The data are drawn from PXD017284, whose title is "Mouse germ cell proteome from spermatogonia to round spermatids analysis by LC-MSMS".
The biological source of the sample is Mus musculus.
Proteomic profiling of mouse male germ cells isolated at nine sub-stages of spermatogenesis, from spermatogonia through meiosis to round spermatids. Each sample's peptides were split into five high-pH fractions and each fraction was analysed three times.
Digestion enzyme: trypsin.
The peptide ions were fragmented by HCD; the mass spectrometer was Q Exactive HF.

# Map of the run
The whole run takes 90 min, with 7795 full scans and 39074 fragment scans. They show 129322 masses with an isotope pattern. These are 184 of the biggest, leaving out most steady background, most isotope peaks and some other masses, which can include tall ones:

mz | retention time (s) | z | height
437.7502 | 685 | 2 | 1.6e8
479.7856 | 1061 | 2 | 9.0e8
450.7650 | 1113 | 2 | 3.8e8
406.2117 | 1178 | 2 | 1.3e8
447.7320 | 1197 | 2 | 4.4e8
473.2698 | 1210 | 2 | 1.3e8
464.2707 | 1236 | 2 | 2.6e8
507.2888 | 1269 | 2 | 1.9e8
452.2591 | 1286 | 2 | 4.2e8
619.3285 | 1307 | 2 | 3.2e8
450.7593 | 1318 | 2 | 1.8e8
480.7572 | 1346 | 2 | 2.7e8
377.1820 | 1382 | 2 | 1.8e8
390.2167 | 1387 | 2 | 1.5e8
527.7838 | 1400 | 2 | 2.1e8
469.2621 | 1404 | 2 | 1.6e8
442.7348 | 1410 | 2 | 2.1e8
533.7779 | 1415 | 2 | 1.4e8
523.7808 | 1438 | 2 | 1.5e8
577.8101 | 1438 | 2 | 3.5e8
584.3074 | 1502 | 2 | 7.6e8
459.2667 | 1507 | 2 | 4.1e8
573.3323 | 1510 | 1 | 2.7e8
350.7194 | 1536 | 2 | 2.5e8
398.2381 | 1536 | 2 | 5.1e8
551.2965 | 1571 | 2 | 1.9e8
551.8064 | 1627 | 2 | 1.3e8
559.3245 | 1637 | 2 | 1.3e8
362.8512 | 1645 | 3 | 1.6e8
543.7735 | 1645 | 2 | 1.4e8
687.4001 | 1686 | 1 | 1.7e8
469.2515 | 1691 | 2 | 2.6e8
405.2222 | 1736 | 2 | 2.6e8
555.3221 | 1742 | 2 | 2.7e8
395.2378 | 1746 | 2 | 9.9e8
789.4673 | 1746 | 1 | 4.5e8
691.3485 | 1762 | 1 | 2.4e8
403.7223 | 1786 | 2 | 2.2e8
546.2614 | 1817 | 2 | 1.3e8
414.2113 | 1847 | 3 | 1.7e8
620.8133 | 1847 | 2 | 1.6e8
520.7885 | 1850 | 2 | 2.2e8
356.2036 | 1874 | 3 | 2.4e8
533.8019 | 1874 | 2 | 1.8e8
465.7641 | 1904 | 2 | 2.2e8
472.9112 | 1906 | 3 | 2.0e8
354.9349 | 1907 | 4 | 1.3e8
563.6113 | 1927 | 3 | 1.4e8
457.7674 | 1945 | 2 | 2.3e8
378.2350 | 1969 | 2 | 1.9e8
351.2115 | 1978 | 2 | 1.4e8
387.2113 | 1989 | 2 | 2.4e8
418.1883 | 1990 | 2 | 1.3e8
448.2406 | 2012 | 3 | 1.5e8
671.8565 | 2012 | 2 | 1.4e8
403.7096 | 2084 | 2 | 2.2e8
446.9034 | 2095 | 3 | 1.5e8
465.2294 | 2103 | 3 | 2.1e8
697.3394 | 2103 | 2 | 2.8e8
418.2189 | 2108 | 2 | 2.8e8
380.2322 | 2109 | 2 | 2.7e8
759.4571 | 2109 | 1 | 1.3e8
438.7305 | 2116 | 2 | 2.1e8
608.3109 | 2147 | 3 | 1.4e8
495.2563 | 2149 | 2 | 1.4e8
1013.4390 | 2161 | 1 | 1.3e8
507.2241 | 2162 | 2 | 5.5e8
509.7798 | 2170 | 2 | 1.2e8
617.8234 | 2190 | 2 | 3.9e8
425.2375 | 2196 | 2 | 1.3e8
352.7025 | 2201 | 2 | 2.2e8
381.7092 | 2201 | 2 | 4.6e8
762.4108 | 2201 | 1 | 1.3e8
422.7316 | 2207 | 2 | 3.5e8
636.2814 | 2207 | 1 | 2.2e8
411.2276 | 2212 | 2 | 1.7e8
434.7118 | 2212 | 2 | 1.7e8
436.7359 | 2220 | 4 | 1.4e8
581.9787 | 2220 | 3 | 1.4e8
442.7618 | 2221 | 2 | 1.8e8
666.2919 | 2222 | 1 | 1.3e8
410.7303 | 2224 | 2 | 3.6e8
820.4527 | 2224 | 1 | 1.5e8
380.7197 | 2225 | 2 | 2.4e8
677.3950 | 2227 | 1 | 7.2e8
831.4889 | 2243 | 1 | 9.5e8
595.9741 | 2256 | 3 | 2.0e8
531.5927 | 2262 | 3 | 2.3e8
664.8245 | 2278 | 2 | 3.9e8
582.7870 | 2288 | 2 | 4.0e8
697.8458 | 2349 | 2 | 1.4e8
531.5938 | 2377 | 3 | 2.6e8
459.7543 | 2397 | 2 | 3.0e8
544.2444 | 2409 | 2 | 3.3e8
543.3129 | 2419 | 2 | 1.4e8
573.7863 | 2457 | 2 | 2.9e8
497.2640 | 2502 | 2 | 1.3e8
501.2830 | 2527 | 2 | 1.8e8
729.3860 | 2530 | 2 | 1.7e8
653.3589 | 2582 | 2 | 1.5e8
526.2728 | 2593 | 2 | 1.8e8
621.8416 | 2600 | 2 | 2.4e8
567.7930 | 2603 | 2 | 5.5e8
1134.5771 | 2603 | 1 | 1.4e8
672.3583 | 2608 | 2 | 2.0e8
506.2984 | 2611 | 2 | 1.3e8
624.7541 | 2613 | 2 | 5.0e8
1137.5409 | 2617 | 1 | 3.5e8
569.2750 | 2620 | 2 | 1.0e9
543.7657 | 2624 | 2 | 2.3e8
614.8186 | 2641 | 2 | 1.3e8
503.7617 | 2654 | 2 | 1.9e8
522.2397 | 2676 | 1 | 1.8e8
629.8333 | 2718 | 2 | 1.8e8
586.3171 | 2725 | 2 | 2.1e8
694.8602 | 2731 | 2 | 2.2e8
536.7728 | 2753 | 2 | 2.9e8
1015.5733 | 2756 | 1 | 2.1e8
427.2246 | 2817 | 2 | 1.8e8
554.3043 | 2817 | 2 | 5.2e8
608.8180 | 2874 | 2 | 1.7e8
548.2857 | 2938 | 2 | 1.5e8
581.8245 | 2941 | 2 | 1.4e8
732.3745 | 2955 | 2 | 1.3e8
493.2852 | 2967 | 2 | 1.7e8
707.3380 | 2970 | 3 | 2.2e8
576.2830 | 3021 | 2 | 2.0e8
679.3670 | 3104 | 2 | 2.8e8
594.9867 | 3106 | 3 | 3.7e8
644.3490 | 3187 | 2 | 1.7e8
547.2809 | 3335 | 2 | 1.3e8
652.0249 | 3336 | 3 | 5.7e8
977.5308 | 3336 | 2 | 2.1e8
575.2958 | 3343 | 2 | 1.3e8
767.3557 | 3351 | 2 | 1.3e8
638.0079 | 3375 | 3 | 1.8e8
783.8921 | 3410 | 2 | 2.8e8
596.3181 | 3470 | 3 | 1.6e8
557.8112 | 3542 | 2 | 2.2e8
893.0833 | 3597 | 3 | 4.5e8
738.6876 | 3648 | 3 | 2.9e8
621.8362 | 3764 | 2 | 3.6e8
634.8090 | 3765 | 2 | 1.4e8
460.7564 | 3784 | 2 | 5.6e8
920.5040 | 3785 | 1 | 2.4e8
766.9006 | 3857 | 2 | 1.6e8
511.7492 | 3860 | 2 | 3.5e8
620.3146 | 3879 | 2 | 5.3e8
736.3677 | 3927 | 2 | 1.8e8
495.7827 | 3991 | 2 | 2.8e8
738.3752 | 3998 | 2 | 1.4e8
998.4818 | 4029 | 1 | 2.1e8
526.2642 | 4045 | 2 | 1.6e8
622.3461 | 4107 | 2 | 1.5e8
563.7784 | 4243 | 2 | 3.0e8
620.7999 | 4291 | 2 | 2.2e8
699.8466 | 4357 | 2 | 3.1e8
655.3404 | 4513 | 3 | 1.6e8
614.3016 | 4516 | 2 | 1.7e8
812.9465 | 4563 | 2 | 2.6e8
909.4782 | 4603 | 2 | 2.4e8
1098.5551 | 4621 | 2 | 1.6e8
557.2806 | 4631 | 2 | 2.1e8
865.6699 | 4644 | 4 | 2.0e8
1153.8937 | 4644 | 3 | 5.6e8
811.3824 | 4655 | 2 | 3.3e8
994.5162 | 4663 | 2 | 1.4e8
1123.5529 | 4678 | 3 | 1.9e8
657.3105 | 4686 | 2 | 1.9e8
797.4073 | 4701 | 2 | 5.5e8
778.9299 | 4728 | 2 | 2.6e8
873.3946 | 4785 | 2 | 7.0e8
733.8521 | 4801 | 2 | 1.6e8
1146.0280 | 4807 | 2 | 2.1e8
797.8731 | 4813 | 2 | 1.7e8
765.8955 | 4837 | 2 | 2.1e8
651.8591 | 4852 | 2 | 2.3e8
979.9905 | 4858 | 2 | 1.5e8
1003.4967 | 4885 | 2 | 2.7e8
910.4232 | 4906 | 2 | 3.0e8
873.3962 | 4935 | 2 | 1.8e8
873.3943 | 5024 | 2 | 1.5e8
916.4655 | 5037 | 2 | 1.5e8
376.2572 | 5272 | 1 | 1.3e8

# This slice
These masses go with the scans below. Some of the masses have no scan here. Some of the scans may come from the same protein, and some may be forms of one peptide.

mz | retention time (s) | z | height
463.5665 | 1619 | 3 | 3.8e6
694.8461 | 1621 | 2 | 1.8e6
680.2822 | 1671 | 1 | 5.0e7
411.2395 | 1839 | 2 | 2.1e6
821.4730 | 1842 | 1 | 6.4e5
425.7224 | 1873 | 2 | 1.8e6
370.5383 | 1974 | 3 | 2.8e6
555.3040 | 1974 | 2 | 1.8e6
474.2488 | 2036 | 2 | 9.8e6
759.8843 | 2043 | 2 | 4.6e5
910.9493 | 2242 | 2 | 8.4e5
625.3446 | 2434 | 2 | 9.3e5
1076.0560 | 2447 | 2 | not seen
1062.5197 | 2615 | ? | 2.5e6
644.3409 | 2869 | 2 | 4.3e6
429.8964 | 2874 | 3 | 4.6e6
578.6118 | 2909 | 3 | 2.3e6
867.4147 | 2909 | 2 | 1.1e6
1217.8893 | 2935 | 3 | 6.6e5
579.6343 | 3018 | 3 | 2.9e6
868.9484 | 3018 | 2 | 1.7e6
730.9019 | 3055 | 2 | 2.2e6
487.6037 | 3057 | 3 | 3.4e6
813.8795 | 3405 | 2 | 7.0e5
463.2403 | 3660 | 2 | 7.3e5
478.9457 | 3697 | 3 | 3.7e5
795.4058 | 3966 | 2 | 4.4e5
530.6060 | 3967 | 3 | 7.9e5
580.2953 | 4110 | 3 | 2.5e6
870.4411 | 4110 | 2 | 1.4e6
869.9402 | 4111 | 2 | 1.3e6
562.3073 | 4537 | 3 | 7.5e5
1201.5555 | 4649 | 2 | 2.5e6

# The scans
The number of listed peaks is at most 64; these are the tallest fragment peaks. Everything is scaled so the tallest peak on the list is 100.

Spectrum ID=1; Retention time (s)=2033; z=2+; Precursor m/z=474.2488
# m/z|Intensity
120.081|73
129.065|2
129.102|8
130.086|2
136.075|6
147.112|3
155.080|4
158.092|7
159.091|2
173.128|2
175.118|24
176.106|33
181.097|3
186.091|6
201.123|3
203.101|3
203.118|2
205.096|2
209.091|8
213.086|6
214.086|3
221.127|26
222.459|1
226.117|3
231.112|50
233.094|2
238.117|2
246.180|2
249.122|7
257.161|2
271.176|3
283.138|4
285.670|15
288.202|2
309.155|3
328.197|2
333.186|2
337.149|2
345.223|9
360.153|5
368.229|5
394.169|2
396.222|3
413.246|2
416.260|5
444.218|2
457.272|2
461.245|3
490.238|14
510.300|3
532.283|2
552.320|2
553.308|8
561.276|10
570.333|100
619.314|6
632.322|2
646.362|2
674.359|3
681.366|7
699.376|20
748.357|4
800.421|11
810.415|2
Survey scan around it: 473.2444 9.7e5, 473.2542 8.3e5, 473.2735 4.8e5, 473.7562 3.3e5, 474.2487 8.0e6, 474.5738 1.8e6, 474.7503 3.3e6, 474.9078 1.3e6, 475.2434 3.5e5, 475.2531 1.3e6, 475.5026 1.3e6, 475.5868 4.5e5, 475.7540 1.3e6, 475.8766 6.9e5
Peptide candidates:
#1 FTEPGAGLR, probability 99%
Assignments: 120.081 (imm. F), 129.065 (int. GA), 155.080 (int. PG), 158.092 (y1-17), 175.118 (y1), 221.127 (a2), 226.117 (int. PGA), 231.112 (b2-18), 249.122 (b2), 271.176 (y2-17), 283.138 (int. PGAG), 285.670 (y6^2), 288.202 (y2), 328.197 (y3-17), 345.223 (y3), 360.153 (b3-18), 396.222 (int. PGAGL), 416.260 (y4), 553.308 (y6-17), 570.333 (y6), 681.366 (y7-18), 699.376 (y7), 800.421 (y8)

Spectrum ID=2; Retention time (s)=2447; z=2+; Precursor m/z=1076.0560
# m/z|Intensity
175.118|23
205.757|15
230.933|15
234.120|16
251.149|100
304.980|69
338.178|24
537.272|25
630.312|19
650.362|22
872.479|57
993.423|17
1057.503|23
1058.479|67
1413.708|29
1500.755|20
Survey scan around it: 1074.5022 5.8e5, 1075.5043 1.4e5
Peptide candidates:
#1 LHSAQLSPVDETPATQSQLK selected as M+1, probability 90%
Assignments: 251.149 (b2), 338.178 (b3), 537.272 (b5), 650.362 (b6), 872.479 (y8), 1413.708 (y13), 1500.755 (y14)

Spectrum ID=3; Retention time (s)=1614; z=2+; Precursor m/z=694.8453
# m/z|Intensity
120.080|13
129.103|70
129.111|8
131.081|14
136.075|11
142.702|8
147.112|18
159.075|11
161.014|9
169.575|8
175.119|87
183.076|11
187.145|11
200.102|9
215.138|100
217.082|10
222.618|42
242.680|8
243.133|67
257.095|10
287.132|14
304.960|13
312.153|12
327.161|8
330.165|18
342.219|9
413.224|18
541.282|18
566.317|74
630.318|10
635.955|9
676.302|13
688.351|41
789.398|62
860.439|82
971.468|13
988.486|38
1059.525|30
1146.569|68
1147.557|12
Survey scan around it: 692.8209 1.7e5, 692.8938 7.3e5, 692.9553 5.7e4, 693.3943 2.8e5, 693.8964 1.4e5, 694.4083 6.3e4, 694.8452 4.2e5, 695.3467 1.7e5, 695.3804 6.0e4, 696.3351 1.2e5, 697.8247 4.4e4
Peptide candidates:
#1 LESAQATFQTHR, probability 99%
Assignments: 120.080 (imm. F), 129.111 (imm. R), 131.081 (int. SA-28), 159.075 (int. SA), 175.119 (y1), 200.102 (int. AQ), 215.138 (a2), 217.082 (int. ES), 243.133 (b2), 287.132 (int. SAQ), 312.153 (b3-18), 330.165 (b3), 413.224 (y3), 541.282 (y4), 688.351 (y5), 789.398 (y6), 860.439 (y7), 971.468 (y8-17), 988.486 (y8), 1059.525 (y9), 1146.569 (y10)

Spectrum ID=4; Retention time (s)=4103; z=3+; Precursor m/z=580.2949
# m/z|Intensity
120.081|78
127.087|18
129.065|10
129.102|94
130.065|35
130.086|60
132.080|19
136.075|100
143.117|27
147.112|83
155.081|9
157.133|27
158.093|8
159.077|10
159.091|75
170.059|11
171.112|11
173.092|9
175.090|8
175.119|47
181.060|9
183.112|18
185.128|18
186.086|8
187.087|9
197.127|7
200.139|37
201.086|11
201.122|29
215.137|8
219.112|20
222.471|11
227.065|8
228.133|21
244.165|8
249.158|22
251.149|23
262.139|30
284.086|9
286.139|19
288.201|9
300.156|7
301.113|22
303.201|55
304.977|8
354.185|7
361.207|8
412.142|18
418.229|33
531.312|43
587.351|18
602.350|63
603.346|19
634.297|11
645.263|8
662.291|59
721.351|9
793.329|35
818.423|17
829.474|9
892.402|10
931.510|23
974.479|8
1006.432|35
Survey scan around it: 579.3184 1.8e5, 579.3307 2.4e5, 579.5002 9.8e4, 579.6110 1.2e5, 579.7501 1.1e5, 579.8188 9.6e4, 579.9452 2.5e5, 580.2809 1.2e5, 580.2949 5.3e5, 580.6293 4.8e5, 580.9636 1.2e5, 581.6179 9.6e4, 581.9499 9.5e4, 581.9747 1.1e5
Peptide candidates:
#1 EN(deam)GQLHMVNLALDGVK, probability 85%
Assignments: 129.102 (y1-18), 130.086 (y1-17), 147.112 (y1), 227.065 (b2-18), 284.086 (b3-18), 286.139 (int. LDG), 300.156 (int. ALD), 301.113 (int. N(deam)GQ), 303.201 (y3), 412.142 (b4-18), 418.229 (y4), 531.312 (y5), 602.350 (y6), 662.291 (b6-18), 793.329 (b7-18), 829.474 (y8), 892.402 (b8-18), 1006.432 (b9-18)

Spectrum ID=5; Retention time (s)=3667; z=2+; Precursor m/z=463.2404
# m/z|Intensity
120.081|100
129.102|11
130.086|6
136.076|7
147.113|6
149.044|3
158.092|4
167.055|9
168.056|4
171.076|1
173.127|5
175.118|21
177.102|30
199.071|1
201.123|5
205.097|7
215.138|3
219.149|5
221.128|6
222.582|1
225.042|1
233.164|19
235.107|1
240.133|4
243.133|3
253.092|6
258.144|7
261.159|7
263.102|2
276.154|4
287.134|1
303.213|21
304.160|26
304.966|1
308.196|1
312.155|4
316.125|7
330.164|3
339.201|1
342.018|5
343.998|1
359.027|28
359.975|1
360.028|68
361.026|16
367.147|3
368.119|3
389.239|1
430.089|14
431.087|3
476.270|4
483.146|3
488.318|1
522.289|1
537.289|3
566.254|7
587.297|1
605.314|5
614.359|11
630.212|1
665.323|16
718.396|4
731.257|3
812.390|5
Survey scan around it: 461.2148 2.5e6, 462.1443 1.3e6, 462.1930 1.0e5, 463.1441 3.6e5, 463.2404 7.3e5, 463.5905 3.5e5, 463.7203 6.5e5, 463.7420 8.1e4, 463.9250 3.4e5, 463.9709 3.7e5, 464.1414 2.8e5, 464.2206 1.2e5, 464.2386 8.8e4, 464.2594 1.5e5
Peptide candidates:
#1 LFVFDER, probability 99%
Assignments: 120.081 (imm. F), 158.092 (y1-17), 175.118 (y1), 233.164 (a2), 261.159 (b2), 287.134 (y2-17), 304.160 (y2), 566.254 (y4), 665.323 (y5), 812.390 (y6)

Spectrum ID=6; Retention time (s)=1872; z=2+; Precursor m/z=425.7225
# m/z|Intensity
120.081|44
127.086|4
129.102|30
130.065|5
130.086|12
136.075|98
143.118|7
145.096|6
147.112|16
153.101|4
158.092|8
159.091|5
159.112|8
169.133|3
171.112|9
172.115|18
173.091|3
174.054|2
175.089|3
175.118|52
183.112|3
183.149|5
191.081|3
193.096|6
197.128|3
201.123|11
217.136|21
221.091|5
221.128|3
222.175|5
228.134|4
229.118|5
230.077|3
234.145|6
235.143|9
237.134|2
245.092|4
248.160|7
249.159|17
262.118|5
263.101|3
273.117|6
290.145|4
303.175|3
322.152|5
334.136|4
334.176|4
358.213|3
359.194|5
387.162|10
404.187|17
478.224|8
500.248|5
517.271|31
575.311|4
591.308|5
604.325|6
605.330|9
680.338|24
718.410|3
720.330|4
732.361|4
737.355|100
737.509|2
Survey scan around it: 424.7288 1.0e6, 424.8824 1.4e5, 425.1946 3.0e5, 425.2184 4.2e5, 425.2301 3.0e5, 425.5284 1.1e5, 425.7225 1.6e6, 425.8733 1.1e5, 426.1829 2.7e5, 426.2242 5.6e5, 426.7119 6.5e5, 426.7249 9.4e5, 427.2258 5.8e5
Peptide candidates:
#1 IGYLNDR, probability 99%
Assignments: 136.075 (imm. Y), 143.118 (a2), 153.101 (b2-18), 158.092 (y1-17), 171.112 (b2), 175.118 (y1), 193.096 (int. GY-28), 221.091 (int. GY), 228.134 (int. LN), 230.077 (int. ND), 273.117 (y2-17), 290.145 (y2), 334.176 (b3), 387.162 (y3-17), 404.187 (y3), 500.248 (y4-17), 517.271 (y4), 680.338 (y5), 720.330 (y6-17), 737.355 (y6)

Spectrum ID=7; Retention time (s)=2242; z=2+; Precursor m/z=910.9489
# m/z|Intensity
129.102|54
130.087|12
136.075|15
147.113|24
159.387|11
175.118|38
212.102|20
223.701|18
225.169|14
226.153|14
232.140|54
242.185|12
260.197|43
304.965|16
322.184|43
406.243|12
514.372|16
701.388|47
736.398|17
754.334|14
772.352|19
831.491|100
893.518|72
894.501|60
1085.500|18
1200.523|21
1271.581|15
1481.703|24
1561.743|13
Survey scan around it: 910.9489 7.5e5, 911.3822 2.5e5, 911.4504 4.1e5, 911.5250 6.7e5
Peptide candidates:
#1 KPNPLAN(deam)SNTSGYSELK, probability 90%
Assignments: 129.102 (y1-18), 130.087 (y1-17), 136.075 (imm. Y), 147.113 (y1), 226.153 (b2), 242.185 (y2-18), 260.197 (y2), 322.184 (b3-18), 736.398 (b7), 772.352 (b15-18^2), 1085.500 (y10), 1200.523 (y11), 1271.581 (y12), 1481.703 (y14), 1561.743 (b15)

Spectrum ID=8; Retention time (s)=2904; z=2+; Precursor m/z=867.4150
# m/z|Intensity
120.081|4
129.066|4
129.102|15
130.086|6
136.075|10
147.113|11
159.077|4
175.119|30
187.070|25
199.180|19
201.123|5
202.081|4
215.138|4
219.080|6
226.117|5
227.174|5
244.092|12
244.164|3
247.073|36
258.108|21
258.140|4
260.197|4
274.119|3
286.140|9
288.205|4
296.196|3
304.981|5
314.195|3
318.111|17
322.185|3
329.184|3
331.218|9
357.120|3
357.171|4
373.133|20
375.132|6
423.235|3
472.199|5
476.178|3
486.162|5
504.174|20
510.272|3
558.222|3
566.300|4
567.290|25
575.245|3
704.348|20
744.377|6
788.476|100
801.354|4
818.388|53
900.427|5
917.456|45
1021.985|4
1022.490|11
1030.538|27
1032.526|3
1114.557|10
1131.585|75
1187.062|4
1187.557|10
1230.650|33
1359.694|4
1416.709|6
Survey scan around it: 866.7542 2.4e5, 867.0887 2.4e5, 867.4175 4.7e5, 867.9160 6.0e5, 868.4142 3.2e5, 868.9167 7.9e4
Peptide candidates:
#1 MDAGEVTLVNHGSTFR, probability 99%
Assignments: 120.081 (imm. F), 129.066 (int. AG), 159.077 (int. DA-28), 175.119 (y1), 187.070 (int. DA), 201.123 (int. VT), 215.138 (int. TL), 219.080 (a2), 244.092 (int. DAG), 247.073 (b2), 258.108 (int. AGE), 286.140 (int. GEV), 318.111 (b3), 322.185 (y2), 357.120 (b4-18), 373.133 (int. DAGE), 375.132 (b4), 423.235 (y3), 476.178 (a5), 486.162 (b5-18), 504.174 (b5), 510.272 (y4), 566.300 (y10^2), 567.290 (y5), 704.348 (y6), 744.377 (y14^2), 801.354 (y7-17), 818.388 (y7), 900.427 (y8-17), 917.456 (y8), 1030.538 (y9), 1114.557 (y10-17), 1131.585 (y10), 1230.650 (y11), 1359.694 (y12), 1416.709 (y13)

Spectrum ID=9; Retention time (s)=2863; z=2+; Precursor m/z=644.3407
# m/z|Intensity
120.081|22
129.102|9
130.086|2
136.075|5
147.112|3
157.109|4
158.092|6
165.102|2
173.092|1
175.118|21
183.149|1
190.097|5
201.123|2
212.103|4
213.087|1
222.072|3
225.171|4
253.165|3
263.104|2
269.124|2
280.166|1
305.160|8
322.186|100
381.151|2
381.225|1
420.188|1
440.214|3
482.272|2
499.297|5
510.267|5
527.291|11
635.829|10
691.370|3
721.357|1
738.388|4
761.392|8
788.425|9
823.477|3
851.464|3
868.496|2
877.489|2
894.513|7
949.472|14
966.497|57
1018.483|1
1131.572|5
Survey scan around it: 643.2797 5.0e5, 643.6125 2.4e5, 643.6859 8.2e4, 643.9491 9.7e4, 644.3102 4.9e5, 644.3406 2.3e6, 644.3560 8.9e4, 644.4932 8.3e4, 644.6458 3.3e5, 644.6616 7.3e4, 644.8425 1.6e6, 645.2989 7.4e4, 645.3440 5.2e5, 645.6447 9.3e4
Peptide candidates:
#1 RLQEPNLDFR, probability 99%
Assignments: 120.081 (imm. F), 157.109 (y1-18), 158.092 (y1-17), 175.118 (y1), 212.103 (int. PN), 253.165 (b2-17), 263.104 (int. DF), 305.160 (y2-17), 322.186 (y2), 381.225 (b3-17), 420.188 (y3-17), 440.214 (int. PNLD), 499.297 (a4), 510.267 (b4-17), 527.291 (b4), 635.829 (precursor-17^2), 721.357 (b6-17), 738.388 (b6), 761.392 (y6), 823.477 (a7), 851.464 (b7), 949.472 (b8-17), 966.497 (b8), 1018.483 (y8), 1131.572 (y9)

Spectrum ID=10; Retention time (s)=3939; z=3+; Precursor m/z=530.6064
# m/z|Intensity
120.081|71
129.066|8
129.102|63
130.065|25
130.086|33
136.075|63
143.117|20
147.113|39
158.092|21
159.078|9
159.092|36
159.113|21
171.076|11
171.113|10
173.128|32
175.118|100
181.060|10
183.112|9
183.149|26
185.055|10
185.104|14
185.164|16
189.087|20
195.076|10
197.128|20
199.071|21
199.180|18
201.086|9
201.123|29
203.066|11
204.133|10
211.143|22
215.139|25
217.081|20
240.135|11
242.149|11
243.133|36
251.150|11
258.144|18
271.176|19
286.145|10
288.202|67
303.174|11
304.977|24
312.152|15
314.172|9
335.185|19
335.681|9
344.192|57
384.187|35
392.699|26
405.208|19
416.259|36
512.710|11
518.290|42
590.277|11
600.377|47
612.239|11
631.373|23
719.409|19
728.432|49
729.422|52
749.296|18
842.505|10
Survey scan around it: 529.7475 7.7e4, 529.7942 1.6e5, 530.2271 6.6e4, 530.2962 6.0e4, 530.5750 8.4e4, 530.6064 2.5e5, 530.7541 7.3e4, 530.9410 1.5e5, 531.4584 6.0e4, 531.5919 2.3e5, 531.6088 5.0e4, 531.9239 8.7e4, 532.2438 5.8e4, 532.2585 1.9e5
Peptide candidates:
#1 DDMIHHLPLLTER, probability 99%
Assignments: 158.092 (y1-17), 175.118 (y1), 203.066 (a2), 286.145 (y2-18), 405.208 (y3), 518.290 (y4), 612.239 (b5), 631.373 (y5), 728.432 (y6), 749.296 (b6)

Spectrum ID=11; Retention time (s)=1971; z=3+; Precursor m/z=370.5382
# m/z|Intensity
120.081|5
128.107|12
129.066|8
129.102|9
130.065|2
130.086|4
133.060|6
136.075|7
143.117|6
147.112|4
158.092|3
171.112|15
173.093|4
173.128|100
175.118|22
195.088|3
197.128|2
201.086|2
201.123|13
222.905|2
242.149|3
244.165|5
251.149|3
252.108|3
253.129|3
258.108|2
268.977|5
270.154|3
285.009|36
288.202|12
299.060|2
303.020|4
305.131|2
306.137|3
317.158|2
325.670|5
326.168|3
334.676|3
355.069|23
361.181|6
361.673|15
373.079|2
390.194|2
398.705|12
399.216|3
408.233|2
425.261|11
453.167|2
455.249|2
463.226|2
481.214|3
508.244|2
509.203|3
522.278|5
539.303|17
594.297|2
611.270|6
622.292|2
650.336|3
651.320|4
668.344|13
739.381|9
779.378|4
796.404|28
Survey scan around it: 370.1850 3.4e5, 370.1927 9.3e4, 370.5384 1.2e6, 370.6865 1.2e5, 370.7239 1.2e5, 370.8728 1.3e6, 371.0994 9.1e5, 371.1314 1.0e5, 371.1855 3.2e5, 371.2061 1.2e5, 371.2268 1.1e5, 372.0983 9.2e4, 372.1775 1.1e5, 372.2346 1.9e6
Peptide candidates:
#1 SILGAENHLR, probability 99%
Assignments: 129.066 (int. GA), 143.117 (int. LG-28), 158.092 (y1-17), 171.112 (int. LG), 173.093 (int. AE-28), 173.128 (a2), 175.118 (y1), 201.086 (int. AE), 201.123 (b2), 242.149 (int. LGA), 251.149 (int. HL), 252.108 (int. NH), 258.108 (int. GAE), 270.154 (y4^2), 288.202 (y2), 325.670 (y5-18^2), 334.676 (y5^2), 390.194 (y7-17^2), 398.705 (y7^2), 408.233 (y3-17), 425.261 (y3), 455.249 (y8^2), 522.278 (y4-17), 539.303 (y4), 650.336 (y5-18), 651.320 (y5-17), 668.344 (y5), 739.381 (y6), 779.378 (y7-17), 796.404 (y7)

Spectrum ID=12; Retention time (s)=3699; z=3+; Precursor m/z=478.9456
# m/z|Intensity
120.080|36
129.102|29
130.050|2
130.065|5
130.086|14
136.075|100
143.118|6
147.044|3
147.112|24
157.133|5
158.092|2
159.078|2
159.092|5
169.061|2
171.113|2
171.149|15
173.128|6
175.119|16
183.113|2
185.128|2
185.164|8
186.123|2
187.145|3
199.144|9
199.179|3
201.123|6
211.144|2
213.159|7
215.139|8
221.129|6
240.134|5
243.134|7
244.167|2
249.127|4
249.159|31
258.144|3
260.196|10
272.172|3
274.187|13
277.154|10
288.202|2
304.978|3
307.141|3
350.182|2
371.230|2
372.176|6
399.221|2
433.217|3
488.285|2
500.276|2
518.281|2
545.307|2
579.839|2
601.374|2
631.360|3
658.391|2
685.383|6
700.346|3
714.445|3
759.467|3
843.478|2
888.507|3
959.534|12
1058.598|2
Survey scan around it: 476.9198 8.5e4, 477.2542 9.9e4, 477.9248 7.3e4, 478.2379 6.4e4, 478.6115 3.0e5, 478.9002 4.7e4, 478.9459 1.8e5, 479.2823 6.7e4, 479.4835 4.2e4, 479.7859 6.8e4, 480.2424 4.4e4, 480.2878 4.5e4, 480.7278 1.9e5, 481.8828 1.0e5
Peptide candidates:
#1 YLVVAEKLEEIK selected as M+1, probability 99%
Assignments: 129.102 (y1-18), 130.086 (y1-17), 136.075 (imm. Y), 143.118 (int. VA-28), 147.112 (y1), 171.113 (int. VA), 171.149 (int. VV-28), 185.164 (int. LV-28), 199.144 (int. VV), 213.159 (int. LV), 215.139 (int. LE-28), 240.134 (int. EK-18), 243.134 (int. LE), 249.159 (a2), 258.144 (int. EK), 260.196 (y2), 277.154 (b2), 371.230 (y3-18), 372.176 (int. LEE), 399.221 (int. VVAE), 500.276 (y4-18), 518.281 (y4), 631.360 (y5), 759.467 (y6), 888.507 (y7), 959.534 (y8), 1058.598 (y9)

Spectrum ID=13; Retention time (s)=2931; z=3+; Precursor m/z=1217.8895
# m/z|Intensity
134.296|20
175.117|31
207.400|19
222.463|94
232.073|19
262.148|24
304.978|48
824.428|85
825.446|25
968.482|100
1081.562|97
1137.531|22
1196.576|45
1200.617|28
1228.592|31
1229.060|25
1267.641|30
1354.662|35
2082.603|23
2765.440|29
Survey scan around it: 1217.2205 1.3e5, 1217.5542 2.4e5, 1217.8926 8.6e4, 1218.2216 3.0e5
Peptide candidates:
#1 AC(cam)TN(deam)GSGSLGSTTPASSGTATAATNASADLGSPSLQHSR selected as M+2, probability 35%
#2 AC(cam)TNGSGSLGSTTPASSGTATAATN(deam)ASADLGSPSLQHSR selected as M+2, probability 20%
Assignments (top candidate): 175.117 (y1), 232.073 (b2), 262.148 (y2), 824.428 (y7), 968.482 (y9), 1081.562 (y10), 1354.662 (y13)

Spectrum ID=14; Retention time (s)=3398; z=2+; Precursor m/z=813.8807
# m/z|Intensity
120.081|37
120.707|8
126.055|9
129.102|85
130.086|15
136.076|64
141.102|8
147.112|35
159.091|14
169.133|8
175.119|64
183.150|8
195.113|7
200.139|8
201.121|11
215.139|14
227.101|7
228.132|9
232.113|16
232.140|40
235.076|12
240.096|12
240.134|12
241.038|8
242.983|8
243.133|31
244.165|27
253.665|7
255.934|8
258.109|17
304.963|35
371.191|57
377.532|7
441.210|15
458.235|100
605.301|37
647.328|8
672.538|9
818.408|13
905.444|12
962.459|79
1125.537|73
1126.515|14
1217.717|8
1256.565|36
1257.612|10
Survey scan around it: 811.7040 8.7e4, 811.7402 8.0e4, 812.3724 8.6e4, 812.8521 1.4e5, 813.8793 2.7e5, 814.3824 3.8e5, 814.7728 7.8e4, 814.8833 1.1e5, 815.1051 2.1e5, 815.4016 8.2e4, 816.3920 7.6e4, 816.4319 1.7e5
Peptide candidates:
#1 LEQMYGSNVFPEGR, probability 99%
Assignments: 120.081 (imm. F), 136.076 (imm. Y), 175.119 (y1), 215.139 (a2), 227.101 (int. PE), 232.140 (y2), 240.096 (int. EQ-18), 243.133 (b2), 258.109 (int. EQ), 371.191 (b3), 441.210 (y4-17), 458.235 (y4), 605.301 (y5), 818.408 (y7), 905.444 (y8), 962.459 (y9), 1125.537 (y10), 1256.565 (y11)

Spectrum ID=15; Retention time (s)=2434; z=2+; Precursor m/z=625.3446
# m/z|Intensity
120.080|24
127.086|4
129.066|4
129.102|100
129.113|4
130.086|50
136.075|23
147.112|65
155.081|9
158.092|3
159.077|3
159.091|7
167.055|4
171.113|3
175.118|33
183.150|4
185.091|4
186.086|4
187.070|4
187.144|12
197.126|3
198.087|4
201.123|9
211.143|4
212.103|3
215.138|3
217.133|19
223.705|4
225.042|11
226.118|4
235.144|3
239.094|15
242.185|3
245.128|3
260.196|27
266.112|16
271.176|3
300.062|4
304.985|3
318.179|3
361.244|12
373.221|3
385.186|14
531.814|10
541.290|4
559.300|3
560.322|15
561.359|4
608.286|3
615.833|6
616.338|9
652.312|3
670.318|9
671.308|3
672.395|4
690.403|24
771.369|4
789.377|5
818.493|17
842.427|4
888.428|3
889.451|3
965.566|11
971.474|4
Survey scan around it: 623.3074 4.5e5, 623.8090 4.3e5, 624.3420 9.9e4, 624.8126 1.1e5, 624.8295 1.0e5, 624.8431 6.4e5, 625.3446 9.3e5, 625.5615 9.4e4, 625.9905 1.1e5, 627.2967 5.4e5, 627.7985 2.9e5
Peptide candidates:
#1 EGPFKETVTLK selected as M+1, probability 99%
Assignments: 120.080 (imm. F), 127.086 (int. GP-28), 129.102 (y1-18), 130.086 (y1-17), 147.112 (y1), 155.081 (int. GP), 159.077 (a2), 187.070 (b2), 187.144 (int. TL-28), 197.126 (int. TL-18), 201.123 (int. TV), 215.138 (int. TL), 217.133 (int. PF-28), 242.185 (y2-18), 245.128 (int. PF), 260.196 (y2), 266.112 (b3-18), 361.244 (y3), 373.221 (int. PFK), 531.814 (y9^2), 560.322 (y10^2), 561.359 (y5), 615.833 (precursor-18^2), 616.338 (precursor-18^2 iso1), 670.318 (b6-18), 671.308 (b6-17), 672.395 (y6-18), 690.403 (y6), 771.369 (b7-18), 789.377 (b7), 818.493 (y7), 965.566 (y8), 971.474 (b9-18)

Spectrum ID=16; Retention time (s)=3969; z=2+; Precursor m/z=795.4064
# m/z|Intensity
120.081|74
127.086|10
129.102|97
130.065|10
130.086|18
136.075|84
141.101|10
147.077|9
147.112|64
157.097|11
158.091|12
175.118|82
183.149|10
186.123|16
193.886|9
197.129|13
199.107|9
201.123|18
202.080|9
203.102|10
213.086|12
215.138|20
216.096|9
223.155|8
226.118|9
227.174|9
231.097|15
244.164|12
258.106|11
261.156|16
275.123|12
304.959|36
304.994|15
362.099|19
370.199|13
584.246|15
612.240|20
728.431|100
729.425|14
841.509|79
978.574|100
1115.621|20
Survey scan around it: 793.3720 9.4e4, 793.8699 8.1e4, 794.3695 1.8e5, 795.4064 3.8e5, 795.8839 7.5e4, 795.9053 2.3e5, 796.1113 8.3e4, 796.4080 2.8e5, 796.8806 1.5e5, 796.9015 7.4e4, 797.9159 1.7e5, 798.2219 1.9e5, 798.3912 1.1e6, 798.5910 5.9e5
The same neutral mass as scan 10, in a different charge state. Recurring here: that scan's b5, y1 and y6.
Peptide candidates:
#1 DDMIHHLPLLTER, probability 99%
Assignments: 158.091 (y1-17), 175.118 (y1), 362.099 (b3), 584.246 (a5), 612.240 (b5), 728.431 (y6), 841.509 (y7), 978.574 (y8), 1115.621 (y9)

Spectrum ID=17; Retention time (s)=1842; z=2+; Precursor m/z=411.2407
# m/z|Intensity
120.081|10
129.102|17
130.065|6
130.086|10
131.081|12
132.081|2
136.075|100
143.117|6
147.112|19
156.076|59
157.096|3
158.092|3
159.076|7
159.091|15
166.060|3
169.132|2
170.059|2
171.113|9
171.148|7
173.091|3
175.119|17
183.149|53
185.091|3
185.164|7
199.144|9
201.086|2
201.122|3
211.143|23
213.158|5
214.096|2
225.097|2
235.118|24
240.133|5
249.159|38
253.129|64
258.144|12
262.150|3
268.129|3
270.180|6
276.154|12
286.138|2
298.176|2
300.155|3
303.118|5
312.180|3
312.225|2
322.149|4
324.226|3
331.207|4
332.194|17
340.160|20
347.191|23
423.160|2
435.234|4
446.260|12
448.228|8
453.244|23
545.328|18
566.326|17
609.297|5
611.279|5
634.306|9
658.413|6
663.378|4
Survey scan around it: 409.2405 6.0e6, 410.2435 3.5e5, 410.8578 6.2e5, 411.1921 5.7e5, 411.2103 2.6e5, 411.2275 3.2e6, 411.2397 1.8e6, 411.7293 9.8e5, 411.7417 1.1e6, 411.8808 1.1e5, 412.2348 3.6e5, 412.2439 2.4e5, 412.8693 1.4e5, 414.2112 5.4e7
Peptide candidates:
#1 YLVVAEK, probability 99%
Assignments: 129.102 (y1-18), 130.086 (y1-17), 136.075 (imm. Y), 147.112 (y1), 249.159 (a2), 258.144 (y2-18), 270.180 (int. VVA), 276.154 (y2), 300.155 (int. VAE), 312.225 (int. LVV), 347.191 (y3), 446.260 (y4), 545.328 (y5), 658.413 (y6)

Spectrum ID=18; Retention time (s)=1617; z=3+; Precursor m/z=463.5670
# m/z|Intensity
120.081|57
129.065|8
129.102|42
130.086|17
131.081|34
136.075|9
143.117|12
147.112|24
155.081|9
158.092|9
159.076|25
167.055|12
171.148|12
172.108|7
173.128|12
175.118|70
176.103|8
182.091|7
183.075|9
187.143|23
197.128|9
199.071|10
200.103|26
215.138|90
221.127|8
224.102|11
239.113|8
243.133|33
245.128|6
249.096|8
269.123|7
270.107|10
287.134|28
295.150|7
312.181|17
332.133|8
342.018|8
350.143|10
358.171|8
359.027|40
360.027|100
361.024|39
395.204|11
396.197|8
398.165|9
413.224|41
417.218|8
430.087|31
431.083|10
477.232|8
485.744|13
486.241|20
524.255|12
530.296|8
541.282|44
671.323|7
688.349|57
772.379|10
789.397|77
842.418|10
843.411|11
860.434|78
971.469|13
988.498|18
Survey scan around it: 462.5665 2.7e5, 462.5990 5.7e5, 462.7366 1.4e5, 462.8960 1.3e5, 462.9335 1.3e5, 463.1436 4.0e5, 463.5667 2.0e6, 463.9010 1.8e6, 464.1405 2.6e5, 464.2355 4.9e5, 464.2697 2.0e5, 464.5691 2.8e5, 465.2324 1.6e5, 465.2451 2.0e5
Same neutral mass as scan 3, at another charge and at about the same time. Shared peaks include scan 3's b2, y1, y3, y4, y5, y6, y7 and y8.
Peptide candidates:
#1 LESAQATFQTHR, probability 99%
Assignments: 120.081 (imm. F), 131.081 (int. SA-28), 158.092 (y1-17), 159.076 (int. SA), 172.108 (int. AQ-28), 175.118 (y1), 200.103 (int. AQ), 215.138 (a2), 239.113 (int. TH), 243.133 (b2), 269.123 (int. SAQ-18), 287.134 (int. SAQ), 295.150 (y2-17), 312.181 (y2), 358.171 (int. SAQA), 395.204 (y6^2), 396.197 (y3-17), 413.224 (y3), 485.744 (y8-18^2), 486.241 (y8-17^2), 524.255 (y4-17), 541.282 (y4), 671.323 (y5-17), 688.349 (y5), 772.379 (y6-17), 789.397 (y6), 842.418 (y7-18), 843.411 (y7-17), 860.434 (y7), 971.469 (y8-17), 988.498 (y8)

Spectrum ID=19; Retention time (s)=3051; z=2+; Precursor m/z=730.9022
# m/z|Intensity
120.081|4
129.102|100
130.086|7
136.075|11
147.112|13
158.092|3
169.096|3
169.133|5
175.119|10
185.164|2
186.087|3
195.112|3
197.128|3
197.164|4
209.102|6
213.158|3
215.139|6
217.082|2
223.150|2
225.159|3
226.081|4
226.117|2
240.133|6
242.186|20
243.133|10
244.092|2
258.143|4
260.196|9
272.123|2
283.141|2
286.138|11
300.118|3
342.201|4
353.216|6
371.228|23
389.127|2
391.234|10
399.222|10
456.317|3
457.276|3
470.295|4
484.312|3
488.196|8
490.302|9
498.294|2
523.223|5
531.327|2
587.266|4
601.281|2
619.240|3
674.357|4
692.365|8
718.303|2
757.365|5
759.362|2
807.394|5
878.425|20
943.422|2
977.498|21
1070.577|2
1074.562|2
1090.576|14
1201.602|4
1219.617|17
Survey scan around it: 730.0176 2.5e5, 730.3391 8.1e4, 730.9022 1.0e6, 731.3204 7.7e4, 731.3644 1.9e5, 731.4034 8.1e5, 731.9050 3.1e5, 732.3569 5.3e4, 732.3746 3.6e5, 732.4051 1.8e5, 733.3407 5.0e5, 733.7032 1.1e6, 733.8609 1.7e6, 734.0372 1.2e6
Peptide candidates:
#1 LKEIVADSDVMLK, probability 99%
Assignments: 129.102 (y1-18), 130.086 (y1-17), 147.112 (y1), 185.164 (int. IV-28), 213.158 (int. IV), 215.139 (int. EI-28), 225.159 (b2-17), 240.133 (int. KE-18), 242.186 (b2), 243.133 (int. EI), 258.143 (int. KE), 260.196 (y2), 286.138 (int. VAD), 342.201 (int. EIV), 353.216 (b3-18), 371.228 (b3), 389.127 (int. ADSD), 391.234 (y3), 399.222 (int. IVAD), 456.317 (a4), 470.295 (int. KEIV), 484.312 (b4), 490.302 (y4), 674.357 (y12^2), 692.365 (y6), 807.394 (y7), 878.425 (y8), 977.498 (y9), 1070.577 (b10), 1090.576 (y10), 1201.602 (b11), 1219.617 (y11)

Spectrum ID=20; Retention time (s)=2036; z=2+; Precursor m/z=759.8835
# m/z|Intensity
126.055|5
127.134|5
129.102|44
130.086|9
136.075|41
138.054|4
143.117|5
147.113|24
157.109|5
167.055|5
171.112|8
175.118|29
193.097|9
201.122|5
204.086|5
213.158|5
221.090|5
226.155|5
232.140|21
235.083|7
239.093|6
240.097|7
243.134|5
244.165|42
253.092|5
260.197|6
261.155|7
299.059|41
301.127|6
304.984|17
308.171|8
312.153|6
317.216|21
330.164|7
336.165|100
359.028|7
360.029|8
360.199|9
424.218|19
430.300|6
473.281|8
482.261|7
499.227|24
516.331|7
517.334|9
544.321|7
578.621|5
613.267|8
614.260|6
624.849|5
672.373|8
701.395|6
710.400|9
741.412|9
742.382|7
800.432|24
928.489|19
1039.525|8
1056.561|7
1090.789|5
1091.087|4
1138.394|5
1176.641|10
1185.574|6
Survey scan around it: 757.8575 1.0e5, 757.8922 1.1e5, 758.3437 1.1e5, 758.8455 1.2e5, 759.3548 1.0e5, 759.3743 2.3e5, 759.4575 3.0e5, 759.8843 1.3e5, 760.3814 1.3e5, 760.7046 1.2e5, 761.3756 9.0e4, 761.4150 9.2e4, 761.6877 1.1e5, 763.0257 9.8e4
Peptide candidates:
#1 LGYEQQQQALQGR, probability 99%
Assignments: 136.075 (imm. Y), 143.117 (a2), 157.109 (y1-18), 171.112 (b2), 175.118 (y1), 232.140 (y2), 360.199 (y3), 473.281 (y4), 544.321 (y5), 672.373 (y6), 800.432 (y7), 928.489 (y8), 1039.525 (y9-17), 1056.561 (y9), 1185.574 (y10)

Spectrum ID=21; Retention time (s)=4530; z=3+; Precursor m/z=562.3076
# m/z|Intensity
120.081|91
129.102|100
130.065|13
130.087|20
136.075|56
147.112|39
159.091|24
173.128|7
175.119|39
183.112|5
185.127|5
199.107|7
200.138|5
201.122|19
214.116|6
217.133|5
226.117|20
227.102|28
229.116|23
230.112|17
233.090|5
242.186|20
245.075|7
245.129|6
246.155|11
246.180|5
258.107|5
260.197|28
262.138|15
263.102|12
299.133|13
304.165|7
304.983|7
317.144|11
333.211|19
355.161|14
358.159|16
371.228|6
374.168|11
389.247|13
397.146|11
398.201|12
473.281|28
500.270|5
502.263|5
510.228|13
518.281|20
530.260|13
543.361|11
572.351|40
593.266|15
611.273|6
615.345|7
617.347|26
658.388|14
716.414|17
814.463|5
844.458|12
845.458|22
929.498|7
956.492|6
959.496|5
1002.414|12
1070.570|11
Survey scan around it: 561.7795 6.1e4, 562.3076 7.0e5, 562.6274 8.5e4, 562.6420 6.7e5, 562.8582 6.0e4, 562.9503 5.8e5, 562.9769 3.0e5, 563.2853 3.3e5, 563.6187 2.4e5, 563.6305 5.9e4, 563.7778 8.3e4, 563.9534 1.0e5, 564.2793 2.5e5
Peptide candidates:
#1 LKFPEPQEVVEELK, probability 99%
Assignments: 120.081 (imm. F), 129.102 (y1-18), 130.087 (y1-17), 147.112 (y1), 242.186 (b2), 260.197 (y2), 355.161 (int. EPQ), 358.159 (int. VEE), 371.228 (y3-18), 374.168 (int. FPE), 389.247 (b3), 500.270 (y4-18), 502.263 (int. KFPE), 518.281 (y4), 615.345 (b5), 617.347 (y5), 716.414 (y6), 845.458 (y7), 956.492 (y8-17), 1070.570 (y9)

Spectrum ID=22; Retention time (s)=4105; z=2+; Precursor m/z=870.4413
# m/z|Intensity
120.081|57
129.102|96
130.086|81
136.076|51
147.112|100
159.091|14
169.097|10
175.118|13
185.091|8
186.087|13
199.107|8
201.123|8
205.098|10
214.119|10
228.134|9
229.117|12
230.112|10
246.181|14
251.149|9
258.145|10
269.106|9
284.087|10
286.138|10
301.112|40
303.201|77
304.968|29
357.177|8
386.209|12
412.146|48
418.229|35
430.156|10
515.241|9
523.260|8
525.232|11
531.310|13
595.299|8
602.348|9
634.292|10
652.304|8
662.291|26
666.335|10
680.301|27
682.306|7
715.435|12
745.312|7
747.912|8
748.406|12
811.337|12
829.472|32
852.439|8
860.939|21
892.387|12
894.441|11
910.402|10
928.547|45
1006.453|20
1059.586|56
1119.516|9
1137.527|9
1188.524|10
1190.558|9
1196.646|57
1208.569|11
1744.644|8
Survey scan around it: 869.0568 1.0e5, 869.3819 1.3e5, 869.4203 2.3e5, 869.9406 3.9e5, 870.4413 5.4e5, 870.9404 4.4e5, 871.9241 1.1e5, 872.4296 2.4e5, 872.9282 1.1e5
Peptide candidates:
#1 EN(deam)GQLHMVNLALDGVK selected as M+1, probability 70%
#2 ENGQ(deam)LHMVNLALDGVK selected as M+1, probability 20%
Assignments (top candidate): 129.102 (y1-18), 130.086 (y1-17), 147.112 (y1), 186.087 (int. GQ), 201.123 (int. LD-28), 214.119 (int. VN), 228.134 (int. NL), 229.117 (int. LD), 246.181 (y2), 251.149 (int. LH), 269.106 (int. HM), 284.087 (b3-18), 286.138 (int. LDG), 301.112 (int. N(deam)GQ), 303.201 (y3), 357.177 (int. ALDG), 412.146 (b4-18), 418.229 (y4), 430.156 (b4), 525.232 (b5-18), 531.310 (y5), 602.348 (y6), 652.304 (a6), 662.291 (b6-18), 680.301 (b6), 715.435 (y7), 747.912 (y14^2), 748.406 (y14^2 iso1), 811.337 (b7), 829.472 (y8), 860.939 (precursor-18^2), 892.387 (b8-18), 910.402 (b8), 928.547 (y9), 1006.453 (b9-18), 1059.586 (y10), 1119.516 (b10-18), 1137.527 (b10), 1190.558 (b11-18), 1196.646 (y11), 1208.569 (b11)

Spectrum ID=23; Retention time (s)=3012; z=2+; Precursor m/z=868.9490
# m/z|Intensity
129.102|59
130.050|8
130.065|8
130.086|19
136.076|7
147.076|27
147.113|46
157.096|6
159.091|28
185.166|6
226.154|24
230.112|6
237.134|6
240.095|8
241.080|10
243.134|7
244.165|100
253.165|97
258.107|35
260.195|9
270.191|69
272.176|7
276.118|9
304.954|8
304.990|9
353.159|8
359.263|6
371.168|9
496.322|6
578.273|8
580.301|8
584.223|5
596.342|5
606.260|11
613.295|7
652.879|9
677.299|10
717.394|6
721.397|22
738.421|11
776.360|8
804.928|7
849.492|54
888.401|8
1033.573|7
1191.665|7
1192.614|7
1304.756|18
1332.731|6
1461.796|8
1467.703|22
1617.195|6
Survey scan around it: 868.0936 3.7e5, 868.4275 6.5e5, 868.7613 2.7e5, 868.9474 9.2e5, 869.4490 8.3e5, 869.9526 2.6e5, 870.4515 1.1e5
Peptide candidates:
#1 LRPPGAEKPSWLEEQ, probability 99%
Assignments: 130.050 (y1-17), 147.076 (y1), 159.091 (imm. W), 226.154 (int. KP), 243.134 (int. LE), 253.165 (b2-17), 258.107 (y2-18), 270.191 (b2), 276.118 (y2), 353.159 (int. PSW-18), 371.168 (int. PSW), 613.295 (int. PSWLE), 721.397 (b7), 849.492 (b8), 888.401 (y7), 1033.573 (b10), 1332.731 (b12), 1467.703 (y13)

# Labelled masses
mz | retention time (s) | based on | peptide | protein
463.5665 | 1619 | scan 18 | LESAQATFQTHR | Arfip2
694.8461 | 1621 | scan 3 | LESAQATFQTHR | Arfip2
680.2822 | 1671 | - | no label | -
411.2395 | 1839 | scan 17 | YLVVAEK | Lrrc42
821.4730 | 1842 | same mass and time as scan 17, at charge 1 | YLVVAEK | Lrrc42
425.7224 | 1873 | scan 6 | IGYLNDR | Nt5c3a
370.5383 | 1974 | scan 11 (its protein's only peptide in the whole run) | SILGAENHLR | Cenpu (rests on one peptide)
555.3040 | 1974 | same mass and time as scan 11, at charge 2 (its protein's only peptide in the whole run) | SILGAENHLR | Cenpu (rests on one peptide)
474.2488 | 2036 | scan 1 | FTEPGAGLR | Lrrc42
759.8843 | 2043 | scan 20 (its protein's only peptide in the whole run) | LGYEQQQQALQGR | Rai1 (rests on one peptide)
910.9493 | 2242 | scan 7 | KPNPLAN(deam)SNTSGYSELK | Trip12
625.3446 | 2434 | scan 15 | EGPFKETVTLK selected as M+1 | IntS13
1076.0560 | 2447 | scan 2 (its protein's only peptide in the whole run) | LHSAQLSPVDETPATQSQLK selected as M+1 | Cenpu (rests on one peptide)
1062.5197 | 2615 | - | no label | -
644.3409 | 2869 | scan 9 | RLQEPNLDFR | Nup205
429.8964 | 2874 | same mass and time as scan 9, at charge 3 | RLQEPNLDFR | Nup205
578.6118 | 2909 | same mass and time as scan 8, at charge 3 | MDAGEVTLVNHGSTFR | Senp1
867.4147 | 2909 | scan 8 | MDAGEVTLVNHGSTFR | Senp1
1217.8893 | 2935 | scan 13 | AC(cam)TN(deam)GSGSLGSTTPASSGTATAATNASADLGSPSLQHSR selected as M+2 (only a guess) | Trip12, if the peptide is right
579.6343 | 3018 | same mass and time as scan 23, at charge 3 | LRPPGAEKPSWLEEQ | Arfip2
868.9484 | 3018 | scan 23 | LRPPGAEKPSWLEEQ | Arfip2
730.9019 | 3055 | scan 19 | LKEIVADSDVMLK | Nt5c3a
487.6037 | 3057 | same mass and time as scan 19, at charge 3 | LKEIVADSDVMLK | Nt5c3a
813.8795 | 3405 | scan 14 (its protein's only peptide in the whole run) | LEQMYGSNVFPEGR | Spesp1 (rests on one peptide)
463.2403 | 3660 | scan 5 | LFVFDER | Tstd2
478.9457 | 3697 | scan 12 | YLVVAEKLEEIK selected as M+1 | Lrrc42
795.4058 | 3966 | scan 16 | DDMIHHLPLLTER | Nup205
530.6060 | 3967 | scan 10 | DDMIHHLPLLTER | Nup205
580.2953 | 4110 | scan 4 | EN(deam)GQLHMVNLALDGVK | Lrrc42
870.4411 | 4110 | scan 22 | EN(deam)GQLHMVNLALDGVK selected as M+1 (uncertain) | Lrrc42
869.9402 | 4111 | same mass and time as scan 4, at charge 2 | EN(deam)GQLHMVNLALDGVK | Lrrc42
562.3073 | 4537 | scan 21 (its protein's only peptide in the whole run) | LKFPEPQEVVEELK | Selenoh (rests on one peptide)
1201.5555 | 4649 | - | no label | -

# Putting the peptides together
- Scans 1, 4, 12, 17 and 22: 4 peptides of Leucine-rich repeat-containing protein 42 (Lrrc42, Q8R2U7). These scans cover residues 20-35, 128-136 and 159-170 of its 421 residues.
- Scans 2 and 11: 2 peptides of Centromere protein U (Cenpu, Q8C4M7). These scans cover residues 180-199 and 388-397 of its 410 residues.
- Scans 3, 18 and 23: 2 peptides of Arfaptin-2 (Arfip2, Q8K221). These scans cover residues 258-269 and 327-341 of its 341 residues.
- Scans 6 and 19: 2 peptides of Cytosolic 5'-nucleotidase 3A (Nt5c3a, Q9D020). These scans cover residues 165-177 and 292-298 of its 331 residues.
- Scans 9, 10 and 16: 2 peptides of MKIAA0225 protein (Nup205, Q6ZQG1). These scans cover residues 351-363 and 1995-2004 of its 2067 residues.